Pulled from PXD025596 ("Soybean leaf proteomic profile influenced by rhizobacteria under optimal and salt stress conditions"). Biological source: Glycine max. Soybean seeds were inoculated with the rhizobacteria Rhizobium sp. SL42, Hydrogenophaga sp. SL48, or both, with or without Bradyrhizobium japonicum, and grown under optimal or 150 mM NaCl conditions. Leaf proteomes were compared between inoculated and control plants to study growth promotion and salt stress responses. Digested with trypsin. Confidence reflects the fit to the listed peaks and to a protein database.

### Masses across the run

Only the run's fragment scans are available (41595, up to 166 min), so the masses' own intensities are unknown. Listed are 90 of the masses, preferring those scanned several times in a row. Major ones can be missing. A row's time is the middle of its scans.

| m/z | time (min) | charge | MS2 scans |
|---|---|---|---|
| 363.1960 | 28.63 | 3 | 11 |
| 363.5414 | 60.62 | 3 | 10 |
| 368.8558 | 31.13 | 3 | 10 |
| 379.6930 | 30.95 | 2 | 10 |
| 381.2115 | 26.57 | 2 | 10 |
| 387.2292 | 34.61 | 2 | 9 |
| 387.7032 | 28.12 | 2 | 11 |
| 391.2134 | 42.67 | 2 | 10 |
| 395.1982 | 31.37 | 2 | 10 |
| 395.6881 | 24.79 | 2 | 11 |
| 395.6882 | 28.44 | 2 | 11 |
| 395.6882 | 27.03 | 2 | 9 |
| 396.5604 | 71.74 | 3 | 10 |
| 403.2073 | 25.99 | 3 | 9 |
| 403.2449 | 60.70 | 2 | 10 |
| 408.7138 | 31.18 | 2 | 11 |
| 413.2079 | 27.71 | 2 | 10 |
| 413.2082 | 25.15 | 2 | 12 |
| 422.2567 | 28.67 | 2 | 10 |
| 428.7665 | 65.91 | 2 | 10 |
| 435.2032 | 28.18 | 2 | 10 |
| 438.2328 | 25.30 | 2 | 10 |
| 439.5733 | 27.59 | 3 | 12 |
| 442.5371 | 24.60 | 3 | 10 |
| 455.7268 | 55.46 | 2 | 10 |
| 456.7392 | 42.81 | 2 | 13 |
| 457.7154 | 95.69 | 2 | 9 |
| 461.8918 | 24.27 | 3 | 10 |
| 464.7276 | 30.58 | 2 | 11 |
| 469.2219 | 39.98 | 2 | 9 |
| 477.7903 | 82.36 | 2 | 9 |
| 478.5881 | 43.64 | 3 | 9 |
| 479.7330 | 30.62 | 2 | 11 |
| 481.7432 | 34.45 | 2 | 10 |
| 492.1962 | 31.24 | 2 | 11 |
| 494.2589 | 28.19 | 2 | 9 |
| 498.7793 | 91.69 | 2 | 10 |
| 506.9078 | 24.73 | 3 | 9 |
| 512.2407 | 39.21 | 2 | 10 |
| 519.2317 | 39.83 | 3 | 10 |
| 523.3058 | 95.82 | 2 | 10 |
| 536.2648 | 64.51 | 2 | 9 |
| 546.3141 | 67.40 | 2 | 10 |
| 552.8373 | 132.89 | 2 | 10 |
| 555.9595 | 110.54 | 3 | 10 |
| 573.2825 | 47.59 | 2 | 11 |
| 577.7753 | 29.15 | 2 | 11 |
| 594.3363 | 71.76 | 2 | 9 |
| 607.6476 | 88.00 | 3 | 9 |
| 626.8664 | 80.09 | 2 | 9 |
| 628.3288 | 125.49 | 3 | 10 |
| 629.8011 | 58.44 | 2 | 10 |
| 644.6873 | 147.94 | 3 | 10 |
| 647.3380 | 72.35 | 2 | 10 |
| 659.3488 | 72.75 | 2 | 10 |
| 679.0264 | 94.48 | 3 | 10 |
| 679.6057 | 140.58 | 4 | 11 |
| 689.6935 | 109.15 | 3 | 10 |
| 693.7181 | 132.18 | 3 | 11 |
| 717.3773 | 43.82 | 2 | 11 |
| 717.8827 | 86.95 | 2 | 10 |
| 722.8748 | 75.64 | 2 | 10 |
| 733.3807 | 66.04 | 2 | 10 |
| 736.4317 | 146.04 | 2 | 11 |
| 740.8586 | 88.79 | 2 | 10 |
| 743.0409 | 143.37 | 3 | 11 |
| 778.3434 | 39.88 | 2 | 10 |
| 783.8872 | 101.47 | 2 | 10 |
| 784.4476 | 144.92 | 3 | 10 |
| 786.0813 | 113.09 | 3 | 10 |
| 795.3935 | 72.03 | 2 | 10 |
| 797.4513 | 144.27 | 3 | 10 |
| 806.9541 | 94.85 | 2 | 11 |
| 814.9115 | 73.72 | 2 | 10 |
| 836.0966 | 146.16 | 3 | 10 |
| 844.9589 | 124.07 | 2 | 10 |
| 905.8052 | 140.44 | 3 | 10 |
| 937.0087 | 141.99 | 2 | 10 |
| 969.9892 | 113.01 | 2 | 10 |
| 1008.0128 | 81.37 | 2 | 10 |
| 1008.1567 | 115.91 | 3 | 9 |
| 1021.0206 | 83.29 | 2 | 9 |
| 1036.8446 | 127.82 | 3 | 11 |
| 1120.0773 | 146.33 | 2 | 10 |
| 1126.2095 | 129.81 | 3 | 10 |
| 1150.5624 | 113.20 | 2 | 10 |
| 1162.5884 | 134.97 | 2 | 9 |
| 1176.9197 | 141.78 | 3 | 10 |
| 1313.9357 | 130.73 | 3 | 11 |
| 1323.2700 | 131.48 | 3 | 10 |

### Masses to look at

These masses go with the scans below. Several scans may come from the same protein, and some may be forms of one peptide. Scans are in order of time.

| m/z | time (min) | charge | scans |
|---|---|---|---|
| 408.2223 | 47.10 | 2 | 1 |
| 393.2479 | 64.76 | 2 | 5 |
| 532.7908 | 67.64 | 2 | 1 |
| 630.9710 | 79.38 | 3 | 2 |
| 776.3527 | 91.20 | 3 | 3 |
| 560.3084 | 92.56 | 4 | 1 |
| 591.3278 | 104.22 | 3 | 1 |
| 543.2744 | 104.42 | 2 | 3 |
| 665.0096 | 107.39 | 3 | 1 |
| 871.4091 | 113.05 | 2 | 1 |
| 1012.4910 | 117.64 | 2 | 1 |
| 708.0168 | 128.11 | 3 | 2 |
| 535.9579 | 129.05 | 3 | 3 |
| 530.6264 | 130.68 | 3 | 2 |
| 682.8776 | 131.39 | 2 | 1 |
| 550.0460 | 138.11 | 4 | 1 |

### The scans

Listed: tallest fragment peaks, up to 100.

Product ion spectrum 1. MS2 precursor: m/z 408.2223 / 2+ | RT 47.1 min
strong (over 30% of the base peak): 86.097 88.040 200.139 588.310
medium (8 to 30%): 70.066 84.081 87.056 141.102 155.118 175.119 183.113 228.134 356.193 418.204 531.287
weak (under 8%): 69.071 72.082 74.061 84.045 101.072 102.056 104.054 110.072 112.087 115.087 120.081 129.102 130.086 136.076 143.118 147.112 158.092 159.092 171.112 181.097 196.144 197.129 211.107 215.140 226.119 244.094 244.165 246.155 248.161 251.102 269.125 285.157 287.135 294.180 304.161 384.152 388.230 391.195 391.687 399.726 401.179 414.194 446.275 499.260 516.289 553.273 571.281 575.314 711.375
Candidate: NIGINER (confidence 0.98)
Source protein: Phosphoenolpyruvate carboxylase, housekeeping isozyme (PPC16, Q02909)
Matched peaks:
  175.119 y1
  304.161 y2
  418.204 y3
  531.287 y4
  588.310 y5
  228.134 b2
  285.157 b3
  158.092 y1-NH3
  287.135 y2-NH3
  401.179 y3-NH3
  571.281 y5-NH3
  211.107 b2-NH3
  87.056 a1
  200.139 a2
  143.118 int IG-CO
  171.112 int IG
  244.094 int NE
  84.045 imm(E-H2O)
  86.097 imm(L/I)
  102.056 imm(E)
  112.087 imm(R-NH3)

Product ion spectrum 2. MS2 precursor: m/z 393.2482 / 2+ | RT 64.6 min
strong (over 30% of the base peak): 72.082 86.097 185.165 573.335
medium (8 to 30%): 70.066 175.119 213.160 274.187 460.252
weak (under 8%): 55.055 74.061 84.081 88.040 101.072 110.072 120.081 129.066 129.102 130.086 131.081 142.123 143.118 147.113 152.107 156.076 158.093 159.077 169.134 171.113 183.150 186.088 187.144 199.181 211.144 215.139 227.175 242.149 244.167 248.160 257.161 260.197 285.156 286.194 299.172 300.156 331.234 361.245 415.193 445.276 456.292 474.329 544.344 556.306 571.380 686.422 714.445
Candidate: VLLGEVR (confidence 0.95)
Source protein: Phosphoenolpyruvate carboxylase, housekeeping isozyme (PPC16, Q02909)
Matched peaks:
  175.119 y1
  274.187 y2
  460.252 y4
  573.335 y5
  686.422 y6
  213.160 b2
  158.093 y1-NH3
  257.161 y2-NH3
  556.306 y5-NH3
  185.165 a2
  143.118 int LG-CO
  171.113 int LG
  199.181 int LL-CO
  227.175 int LL
  300.156 int LGE
  72.082 imm(V)
  86.097 imm(L/I)

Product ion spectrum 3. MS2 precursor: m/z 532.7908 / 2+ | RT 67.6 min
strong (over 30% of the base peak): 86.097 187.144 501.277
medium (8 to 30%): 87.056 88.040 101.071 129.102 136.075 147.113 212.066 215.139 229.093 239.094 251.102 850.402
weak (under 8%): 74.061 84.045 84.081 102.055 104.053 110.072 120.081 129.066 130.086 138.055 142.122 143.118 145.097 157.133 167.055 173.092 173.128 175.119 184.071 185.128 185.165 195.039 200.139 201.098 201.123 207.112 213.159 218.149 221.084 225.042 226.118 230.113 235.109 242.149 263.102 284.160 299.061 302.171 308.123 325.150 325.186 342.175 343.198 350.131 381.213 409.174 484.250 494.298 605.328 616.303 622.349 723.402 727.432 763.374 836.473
Candidate: NNLTQLYAK (confidence 0.99)
Source protein: Phosphoenolpyruvate carboxylase, housekeeping isozyme (PPC16, Q02909)
Matched peaks:
  147.113 y1
  218.149 y2
  381.213 y3
  494.298 y4
  622.349 y5
  723.402 y6
  229.093 b2
  342.175 b3
  129.102 y1-H2O
  130.086 y1-NH3
  200.139 y2-H2O
  201.123 y2-NH3
  605.328 y5-NH3
  212.066 b2-NH3
  325.150 b3-NH3
  87.056 a1
  201.098 a2
  325.186 int LTQ-H2O
  343.198 int LTQ
  74.061 imm(T)
  84.045 imm(Q-NH3)
  84.081 imm(K-NH3)
  86.097 imm(L/I)
  101.071 imm(Q)
  136.075 imm(Y)
Likely co-fragmented peptide: TLSFDPQTR, charge 2, m/z 532.77; its peaks: y1 175.119, b2 215.139, b3 302.171, y4 501.277, y5 616.303, y6 763.374, y7 850.402

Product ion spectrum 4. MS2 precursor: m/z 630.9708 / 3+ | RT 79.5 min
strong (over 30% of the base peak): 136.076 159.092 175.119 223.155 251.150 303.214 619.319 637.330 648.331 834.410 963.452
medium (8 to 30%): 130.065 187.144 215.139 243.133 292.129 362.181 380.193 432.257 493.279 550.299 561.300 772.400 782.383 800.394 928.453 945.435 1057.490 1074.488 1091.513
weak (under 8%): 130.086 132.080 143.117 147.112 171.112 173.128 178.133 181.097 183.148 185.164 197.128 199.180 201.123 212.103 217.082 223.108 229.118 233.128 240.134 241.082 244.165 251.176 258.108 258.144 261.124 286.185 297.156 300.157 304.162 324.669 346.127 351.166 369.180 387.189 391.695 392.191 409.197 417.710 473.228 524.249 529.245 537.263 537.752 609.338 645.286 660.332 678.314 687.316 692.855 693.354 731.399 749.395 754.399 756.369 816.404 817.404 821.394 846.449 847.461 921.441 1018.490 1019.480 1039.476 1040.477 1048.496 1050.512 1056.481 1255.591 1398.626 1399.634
Candidate: HLEIGSYQEWSEEKR (confidence 0.99)
Source protein: Phosphoenolpyruvate carboxylase, housekeeping isozyme (PPC16, Q02909) (or a close relative)
Matched peaks:
  175.119 y1
  303.214 y2
  432.257 y3
  561.300 y4
  648.331 y5
  324.669 y5^2
  834.410 y6
  417.710 y6^2
  963.452 y7
  1091.513 y8
  1398.626 y11
  251.150 b2
  380.193 b3
  493.279 b4
  550.299 b5
  637.330 b6
  800.394 b7
  928.453 b8
  1057.490 b9
  286.185 y2-NH3
  816.404 y6-H2O
  409.197 y6-NH3^2
  945.435 y7-H2O
  473.228 y7-H2O^2
  1074.488 y8-NH3
  537.752 y8-NH3^2
  362.181 b3-H2O
  619.319 b6-H2O
  782.383 b7-H2O
  391.695 b7-H2O^2
  1039.476 b9-H2O
  1040.477 b9-NH3
  223.155 a2
  609.338 a6
  772.400 a7
  143.117 int IG-CO
  171.112 int IG
  215.139 int LE-CO
  217.082 int SE
  240.134 int EK-H2O
  243.133 int LE
  258.108 int QE
  258.144 int EK
  292.129 int YQ
  300.157 int EIG
  346.127 int SEE
  369.180 int EEK-H2O
  387.189 int EEK
  136.076 imm(Y)
  159.092 imm(W)
  1399.634 y11 iso1

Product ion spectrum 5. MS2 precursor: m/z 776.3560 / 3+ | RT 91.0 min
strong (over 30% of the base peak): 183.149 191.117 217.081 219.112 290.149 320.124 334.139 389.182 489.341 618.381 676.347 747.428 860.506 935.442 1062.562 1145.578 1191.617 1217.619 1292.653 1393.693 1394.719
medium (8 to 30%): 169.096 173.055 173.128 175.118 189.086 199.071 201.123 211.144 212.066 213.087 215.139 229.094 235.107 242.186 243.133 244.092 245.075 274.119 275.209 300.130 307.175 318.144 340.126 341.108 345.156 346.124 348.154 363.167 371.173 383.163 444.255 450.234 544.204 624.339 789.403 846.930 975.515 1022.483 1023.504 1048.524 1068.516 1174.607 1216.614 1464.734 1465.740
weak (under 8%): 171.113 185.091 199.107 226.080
Candidate: GDFADENNATTESDIEETLKK (confidence 0.99)
Source protein: Phosphoenolpyruvate carboxylase, housekeeping isozyme (PPC16, Q02909) (or a close relative)
Matched peaks:
  275.209 y2
  489.341 y4
  618.381 y5
  747.428 y6
  860.506 y7
  1062.562 y9
  1191.617 y10
  1292.653 y11
  1393.693 y12
  1464.734 y13
  846.930 y15^2
  173.055 b2
  320.124 b3
  1174.607 y10-NH3
  300.130 int NNA
  334.139 int DFA
  1465.740 y13 iso1

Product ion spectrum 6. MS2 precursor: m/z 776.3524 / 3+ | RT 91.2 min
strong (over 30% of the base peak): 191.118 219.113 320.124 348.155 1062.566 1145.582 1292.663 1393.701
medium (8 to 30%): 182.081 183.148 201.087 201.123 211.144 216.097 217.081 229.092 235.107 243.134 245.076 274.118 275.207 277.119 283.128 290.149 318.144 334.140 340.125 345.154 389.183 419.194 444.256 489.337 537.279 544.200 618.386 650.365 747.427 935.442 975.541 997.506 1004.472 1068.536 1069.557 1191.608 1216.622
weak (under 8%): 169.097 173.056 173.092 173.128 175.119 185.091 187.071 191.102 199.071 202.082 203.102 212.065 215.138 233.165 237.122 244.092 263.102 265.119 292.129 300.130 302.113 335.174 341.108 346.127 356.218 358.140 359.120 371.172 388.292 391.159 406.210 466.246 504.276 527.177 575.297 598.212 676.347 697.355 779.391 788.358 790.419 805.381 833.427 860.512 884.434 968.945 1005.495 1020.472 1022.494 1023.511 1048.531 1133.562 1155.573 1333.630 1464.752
The same precursor as scan 5 and at about the same time. The peaks in common include scan 5's y5, y6, y7, y9, y10, y11, y12 and y13.
Candidate: GDFADENNATTESDIEETLKK (confidence 0.99)
Source protein: Phosphoenolpyruvate carboxylase, housekeeping isozyme (PPC16, Q02909) (or a close relative)
Matched peaks:
  275.207 y2
  388.292 y3
  489.337 y4
  618.386 y5
  747.427 y6
  860.512 y7
  975.541 y8
  1062.566 y9
  1191.608 y10
  1292.663 y11
  1393.701 y12
  697.355 y12^2
  1464.752 y13
  968.945 y17^2
  1004.472 y18^2
  173.056 b2
  320.124 b3
  391.159 b4
  302.113 b3-H2O
  292.129 a3
  300.130 int NNA
  334.140 int DFA
  341.108 int DEN-H2O
  359.120 int DEN

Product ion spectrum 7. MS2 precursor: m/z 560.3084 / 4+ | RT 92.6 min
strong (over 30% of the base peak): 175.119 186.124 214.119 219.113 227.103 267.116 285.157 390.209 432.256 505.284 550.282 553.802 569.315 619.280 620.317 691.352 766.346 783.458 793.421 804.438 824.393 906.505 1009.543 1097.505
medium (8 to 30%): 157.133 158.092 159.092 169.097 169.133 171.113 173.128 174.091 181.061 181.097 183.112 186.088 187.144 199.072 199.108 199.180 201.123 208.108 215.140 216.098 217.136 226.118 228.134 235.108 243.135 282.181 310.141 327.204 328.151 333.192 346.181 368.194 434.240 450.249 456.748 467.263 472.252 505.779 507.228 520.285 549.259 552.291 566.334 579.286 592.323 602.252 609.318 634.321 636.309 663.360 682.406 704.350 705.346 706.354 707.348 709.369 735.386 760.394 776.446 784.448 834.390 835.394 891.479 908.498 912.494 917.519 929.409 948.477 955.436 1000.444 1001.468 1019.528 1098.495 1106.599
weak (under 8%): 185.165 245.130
Candidate: GGGPTHLAILSQPPETIHGSLR (confidence 0.90)
Source protein: Phosphoenolpyruvate carboxylase, housekeeping isozyme (PPC16, Q02909)
Matched peaks:
  175.119 y1
  432.256 y4
  569.315 y5
  285.157 y5^2
  682.406 y6
  228.134 y6^3
  783.458 y7
  912.494 y8
  456.748 y8^2
  1009.543 y9
  505.284 y9^2
  1106.599 y10
  553.802 y10^2
  507.228 b6
  620.317 b7
  691.352 b8
  346.181 b8^2
  804.438 b9
  917.519 b10
  158.092 y1-NH3
  552.291 y5-NH3
  333.192 y6-NH3^2
  609.318 y11-NH3^2
  709.369 y13-NH3^2
  592.323 a7
  663.360 a8
  776.446 a9
  310.141 int PET-H2O
  328.151 int PET
  520.285 int PTHLA

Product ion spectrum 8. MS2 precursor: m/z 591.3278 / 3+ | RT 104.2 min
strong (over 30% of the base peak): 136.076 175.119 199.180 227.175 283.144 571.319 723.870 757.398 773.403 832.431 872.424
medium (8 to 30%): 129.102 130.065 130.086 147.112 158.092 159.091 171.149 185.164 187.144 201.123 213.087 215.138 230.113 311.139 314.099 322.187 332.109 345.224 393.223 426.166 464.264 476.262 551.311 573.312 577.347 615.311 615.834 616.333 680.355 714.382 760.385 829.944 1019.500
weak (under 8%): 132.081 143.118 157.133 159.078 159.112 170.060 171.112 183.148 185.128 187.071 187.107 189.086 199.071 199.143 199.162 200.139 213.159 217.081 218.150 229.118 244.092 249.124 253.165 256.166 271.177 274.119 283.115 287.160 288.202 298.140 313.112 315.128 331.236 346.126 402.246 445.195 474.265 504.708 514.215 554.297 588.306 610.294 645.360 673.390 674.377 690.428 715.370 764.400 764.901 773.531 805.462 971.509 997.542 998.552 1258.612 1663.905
Candidate: LLVSEELRPFGENLR (confidence 0.99)
Source protein: a variant or close relative of Phosphoenolpyruvate carboxylase, housekeeping isozyme (PPC16, Q02909)
Matched peaks:
  175.119 y1
  288.202 y2
  402.246 y3
  588.306 y5
  832.431 y7
  551.311 y9^2
  615.834 y10^2
  680.355 y11^2
  723.870 y12^2
  773.403 y13^2
  829.944 y14^2
  227.175 b2
  158.092 y1-NH3
  271.177 y2-NH3
  971.509 y8-NH3
  764.400 y13-H2O^2
  199.180 a2
  346.126 int SEE
  445.195 int VSEE
  616.333 y10^2 iso1
  764.901 y13-H2O^2 iso1
Likely co-fragmented peptide: YFDWPEGLR, charge 2, m/z 591.78; its peaks: b2 311.139, y3 345.224, b3 426.166, y4 474.265, y5 571.319, y6 757.398, y7 872.424, y8 1019.500

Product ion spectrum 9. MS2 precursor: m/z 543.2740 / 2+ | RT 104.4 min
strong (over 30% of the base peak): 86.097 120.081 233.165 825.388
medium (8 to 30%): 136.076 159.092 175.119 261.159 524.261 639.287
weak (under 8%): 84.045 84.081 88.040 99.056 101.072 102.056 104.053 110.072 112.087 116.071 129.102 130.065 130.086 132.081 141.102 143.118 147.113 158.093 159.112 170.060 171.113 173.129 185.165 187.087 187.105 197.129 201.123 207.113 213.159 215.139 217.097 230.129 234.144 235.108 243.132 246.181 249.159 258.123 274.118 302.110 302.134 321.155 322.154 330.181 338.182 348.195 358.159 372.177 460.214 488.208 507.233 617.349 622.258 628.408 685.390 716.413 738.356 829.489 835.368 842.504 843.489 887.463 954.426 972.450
Candidate: LFSVDWYR (confidence 0.99)
Source protein: Phosphoenolpyruvate carboxylase, housekeeping isozyme (PPC16, Q02909)
Matched peaks:
  175.119 y1
  338.182 y2
  524.261 y3
  639.287 y4
  738.356 y5
  825.388 y6
  972.450 y7
  261.159 b2
  348.195 b3
  158.093 y1-NH3
  321.155 y2-NH3
  507.233 y3-NH3
  622.258 y4-NH3
  330.181 b3-H2O
  233.165 a2
  159.112 int SV-CO
  187.105 int SV
  207.113 int FS-CO
  217.097 int FS-H2O
  235.108 int FS
  302.134 int SVD
  86.097 imm(L/I)
  88.040 imm(D)
  112.087 imm(R-NH3)
  120.081 imm(F)
  136.076 imm(Y)
  159.092 imm(W)

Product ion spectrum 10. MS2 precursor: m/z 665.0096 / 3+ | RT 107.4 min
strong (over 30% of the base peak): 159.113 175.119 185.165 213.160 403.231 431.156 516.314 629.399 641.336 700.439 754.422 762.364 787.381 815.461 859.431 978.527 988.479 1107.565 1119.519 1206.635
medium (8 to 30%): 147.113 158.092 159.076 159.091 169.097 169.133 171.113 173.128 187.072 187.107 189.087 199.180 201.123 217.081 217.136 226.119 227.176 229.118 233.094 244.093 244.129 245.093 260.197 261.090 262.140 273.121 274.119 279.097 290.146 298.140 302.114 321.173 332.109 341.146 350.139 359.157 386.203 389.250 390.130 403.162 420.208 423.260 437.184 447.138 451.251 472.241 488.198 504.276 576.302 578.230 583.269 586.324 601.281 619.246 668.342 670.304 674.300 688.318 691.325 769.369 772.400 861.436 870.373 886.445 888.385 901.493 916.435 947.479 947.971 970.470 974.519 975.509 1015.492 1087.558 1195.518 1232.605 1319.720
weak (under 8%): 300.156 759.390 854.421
Candidate: VSEDDKLVEYDALLLDR (confidence 0.99)
Source protein: Phosphoenolpyruvate carboxylase, housekeeping isozyme (PPC16, Q02909)
Matched peaks:
  175.119 y1
  290.146 y2
  403.231 y3
  516.314 y4
  629.399 y5
  700.439 y6
  815.461 y7
  978.527 y8
  1107.565 y9
  1206.635 y10
  1319.720 y11
  947.479 y16^2
  187.107 b2
  674.300 b6
  787.381 b7
  886.445 b8
  1015.492 b9
  158.092 y1-NH3
  273.121 y2-NH3
  386.203 y3-NH3
  169.097 b2-H2O
  298.140 b3-H2O
  769.369 b7-H2O
  159.113 a2
  759.390 a7
  300.156 int DAL
  332.109 int SED
  359.157 int DDK
  447.138 int SEDD
  472.241 int DDKL
  488.198 int EDDK

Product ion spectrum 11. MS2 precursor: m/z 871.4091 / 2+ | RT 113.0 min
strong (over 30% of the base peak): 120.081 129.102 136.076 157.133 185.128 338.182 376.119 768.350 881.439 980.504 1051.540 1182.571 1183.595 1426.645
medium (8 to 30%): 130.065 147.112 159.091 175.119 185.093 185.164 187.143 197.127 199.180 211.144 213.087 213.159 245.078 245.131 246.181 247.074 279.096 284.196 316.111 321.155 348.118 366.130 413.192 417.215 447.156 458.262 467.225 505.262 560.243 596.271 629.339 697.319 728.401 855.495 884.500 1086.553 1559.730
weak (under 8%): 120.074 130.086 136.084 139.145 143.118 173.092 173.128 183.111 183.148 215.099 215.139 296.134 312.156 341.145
Candidate: ALMDEMAVIATEEYR (confidence 0.99)
Source protein: Phosphoenolpyruvate carboxylase, housekeeping isozyme (PPC16, Q02909)
Matched peaks:
  175.119 y1
  338.182 y2
  467.225 y3
  596.271 y4
  697.319 y5
  768.350 y6
  881.439 y7
  980.504 y8
  1051.540 y9
  1182.571 y10
  1426.645 y12
  185.128 b2
  560.243 b5
  321.155 y2-NH3
  157.133 a2
  173.092 int AT
  185.164 int VI-CO
  213.159 int VI
  245.078 int DE
  245.131 int LM
  247.074 int MD
  284.196 int AVI
  376.119 int MDE
  447.156 int DEMA
  136.076 imm(Y)

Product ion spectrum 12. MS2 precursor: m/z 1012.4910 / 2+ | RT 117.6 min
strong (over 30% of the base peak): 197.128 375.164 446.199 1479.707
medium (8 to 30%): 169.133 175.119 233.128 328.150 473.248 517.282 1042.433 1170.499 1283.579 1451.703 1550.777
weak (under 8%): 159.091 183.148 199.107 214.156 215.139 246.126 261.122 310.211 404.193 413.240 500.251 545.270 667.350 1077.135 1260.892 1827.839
Candidate: VPYNAPVIQFSSWMGGDR (confidence 0.90)
Source protein: a variant or close relative of Phosphoenolpyruvate carboxylase, housekeeping isozyme (PPC16, Q02909)
Matched peaks:
  175.119 y1
  404.193 y4
  1042.433 y9
  1170.499 y10
  1283.579 y11
  1479.707 y13
  1827.839 y16
  197.128 b2
  545.270 b5
  169.133 a2
  233.128 int PY-CO
  261.122 int PY
  310.211 int PVI
  375.164 int PYN
  159.091 imm(W)

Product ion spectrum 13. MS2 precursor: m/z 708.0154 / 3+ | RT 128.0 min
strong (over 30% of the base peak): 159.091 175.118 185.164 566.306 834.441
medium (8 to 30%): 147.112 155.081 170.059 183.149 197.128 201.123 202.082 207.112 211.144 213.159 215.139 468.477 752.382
Candidate: NIHVLQEMYNQWPFFR (confidence 0.90)
Source protein: Phosphoenolpyruvate carboxylase, housekeeping isozyme (PPC16, Q02909)
Matched peaks:
  175.118 y1
  566.306 y4
  752.382 y5
  834.441 b7
  185.164 int VL-CO
  213.159 int VL
  159.091 imm(W)

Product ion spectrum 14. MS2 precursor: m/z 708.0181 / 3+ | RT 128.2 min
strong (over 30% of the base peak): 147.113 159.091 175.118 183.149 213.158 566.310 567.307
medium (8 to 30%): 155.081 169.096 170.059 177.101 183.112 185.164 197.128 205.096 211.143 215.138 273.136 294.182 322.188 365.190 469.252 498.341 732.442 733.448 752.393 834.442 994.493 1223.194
Same precursor as scan 13 and at about the same time. Shared peaks include scan 13's b7, y1, y4 and y5.
Candidate: NIHVLQEMYNQWPFFR (confidence 0.99)
Source protein: Phosphoenolpyruvate carboxylase, housekeeping isozyme (PPC16, Q02909)
Matched peaks:
  175.118 y1
  322.188 y2
  469.252 y3
  566.310 y4
  752.393 y5
  994.493 y7
  365.190 b3
  834.442 b7
  185.164 int VL-CO
  213.158 int VL
  159.091 imm(W)

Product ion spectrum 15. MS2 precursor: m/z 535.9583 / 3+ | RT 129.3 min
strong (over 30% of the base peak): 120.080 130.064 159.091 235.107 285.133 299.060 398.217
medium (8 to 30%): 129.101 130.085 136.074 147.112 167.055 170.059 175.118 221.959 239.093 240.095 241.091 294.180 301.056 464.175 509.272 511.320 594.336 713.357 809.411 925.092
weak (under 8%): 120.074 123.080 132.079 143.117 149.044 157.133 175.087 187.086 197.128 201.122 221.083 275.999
Candidate: FHLPVWLGFGSAFK (confidence 0.99)
Source protein: a variant or close relative of Phosphoenolpyruvate carboxylase, housekeeping isozyme (PPC16, Q02909)
Matched peaks:
  147.112 y1
  294.180 y2
  509.272 y5
  713.357 y7
  285.133 b2
  398.217 b3
  594.336 b5
  129.101 y1-H2O
  130.085 y1-NH3
  809.411 y8-NH3
  197.128 int PV
  120.080 imm(F)
  159.091 imm(W)

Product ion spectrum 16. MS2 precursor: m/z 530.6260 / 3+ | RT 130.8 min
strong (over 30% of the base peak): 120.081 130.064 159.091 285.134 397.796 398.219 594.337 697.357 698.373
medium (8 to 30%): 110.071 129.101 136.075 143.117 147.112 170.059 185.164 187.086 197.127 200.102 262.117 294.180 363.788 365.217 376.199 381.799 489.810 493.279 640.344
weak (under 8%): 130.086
Candidate: FHLPVWLGFGAAFK (confidence 0.99)
Source protein: Phosphoenolpyruvate carboxylase, housekeeping isozyme (PPC16, Q02909) (or a close relative)
Matched peaks:
  147.112 y1
  294.180 y2
  365.217 y3
  493.279 y5
  640.344 y6
  697.357 y7
  285.134 b2
  398.219 b3
  594.337 b5
  129.101 y1-H2O
  130.086 y1-NH3
  197.127 int PV
  200.102 int GAA
  262.117 int GFG
  110.071 imm(H)
  120.081 imm(F)
  159.091 imm(W)

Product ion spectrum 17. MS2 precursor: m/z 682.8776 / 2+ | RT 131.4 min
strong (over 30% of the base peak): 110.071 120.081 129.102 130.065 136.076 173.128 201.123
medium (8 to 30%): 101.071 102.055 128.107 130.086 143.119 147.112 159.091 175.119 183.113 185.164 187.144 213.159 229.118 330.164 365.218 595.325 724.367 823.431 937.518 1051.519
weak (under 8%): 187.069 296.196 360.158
Candidate: VTIDLVEMVFAK (confidence 0.50); VTLDLVEMVFAK (confidence 0.50)
Source protein: Phosphoenolpyruvate carboxylase, housekeeping isozyme (PPC16, Q02909) (or a close relative)
Matched peaks under the best match:
  147.112 y1
  365.218 y3
  595.325 y5
  724.367 y6
  823.431 y7
  201.123 b2
  129.102 y1-H2O
  130.086 y1-NH3
  183.113 b2-H2O
  296.196 b3-H2O
  173.128 a2
  185.164 int LV-CO
  213.159 int LV
  229.118 int ID
  330.164 int TID
  360.158 int VEM
  102.055 imm(E)
  120.081 imm(F)

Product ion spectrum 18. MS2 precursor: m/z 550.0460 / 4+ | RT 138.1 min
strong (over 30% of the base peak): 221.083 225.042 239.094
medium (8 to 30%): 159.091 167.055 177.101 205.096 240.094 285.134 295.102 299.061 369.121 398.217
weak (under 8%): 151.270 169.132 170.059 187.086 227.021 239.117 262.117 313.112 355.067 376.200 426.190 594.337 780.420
Candidate: FHLPVWLGFGAAFEHVIEK (confidence 0.60); none of these (confidence 0.40)
Source protein: a variant or close relative of Phosphoenolpyruvate carboxylase, housekeeping isozyme (PPC16, Q02909), if the peptide is right
Matched peaks:
  285.134 b2
  398.217 b3
  594.337 b5
  780.420 b6
  159.091 imm(W)

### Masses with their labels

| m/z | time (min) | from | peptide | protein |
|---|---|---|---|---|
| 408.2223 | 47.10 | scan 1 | NIGINER | PPC16 |
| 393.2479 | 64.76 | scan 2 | VLLGEVR | PPC16 |
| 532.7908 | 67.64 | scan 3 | NNLTQLYAK | PPC16 |
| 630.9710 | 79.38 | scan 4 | HLEIGSYQEWSEEKR | PPC16 (or a close relative) |
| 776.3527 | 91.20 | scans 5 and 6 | GDFADENNATTESDIEETLKK | PPC16 (or a close relative) |
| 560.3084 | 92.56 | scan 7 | GGGPTHLAILSQPPETIHGSLR | PPC16 |
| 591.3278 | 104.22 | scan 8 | LLVSEELRPFGENLR | a variant or close relative of PPC16 |
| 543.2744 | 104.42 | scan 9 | LFSVDWYR | PPC16 |
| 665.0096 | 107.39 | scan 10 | VSEDDKLVEYDALLLDR | PPC16 |
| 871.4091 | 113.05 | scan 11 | ALMDEMAVIATEEYR | PPC16 |
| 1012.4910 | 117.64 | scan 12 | VPYNAPVIQFSSWMGGDR | a variant or close relative of PPC16 |
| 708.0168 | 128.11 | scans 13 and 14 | NIHVLQEMYNQWPFFR | PPC16 |
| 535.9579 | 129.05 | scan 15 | FHLPVWLGFGSAFK | a variant or close relative of PPC16 |
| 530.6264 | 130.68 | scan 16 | FHLPVWLGFGAAFK | PPC16 (or a close relative) |
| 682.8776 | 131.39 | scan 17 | VTIDLVEMVFAK (I or L uncertain) | PPC16 (or a close relative) |
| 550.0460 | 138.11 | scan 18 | FHLPVWLGFGAAFEHVIEK (uncertain) | a variant or close relative of PPC16, if the peptide is right |

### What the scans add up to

- Scans 1, 2, 3, 4, 5, 6, 7, 8, 9, 10, 11, 12, 13, 14, 15, 16 and 17: 15 peptides of Phosphoenolpyruvate carboxylase, housekeeping isozyme (PPC16, Q02909) or of its close relatives. Scan 18 may belong here too.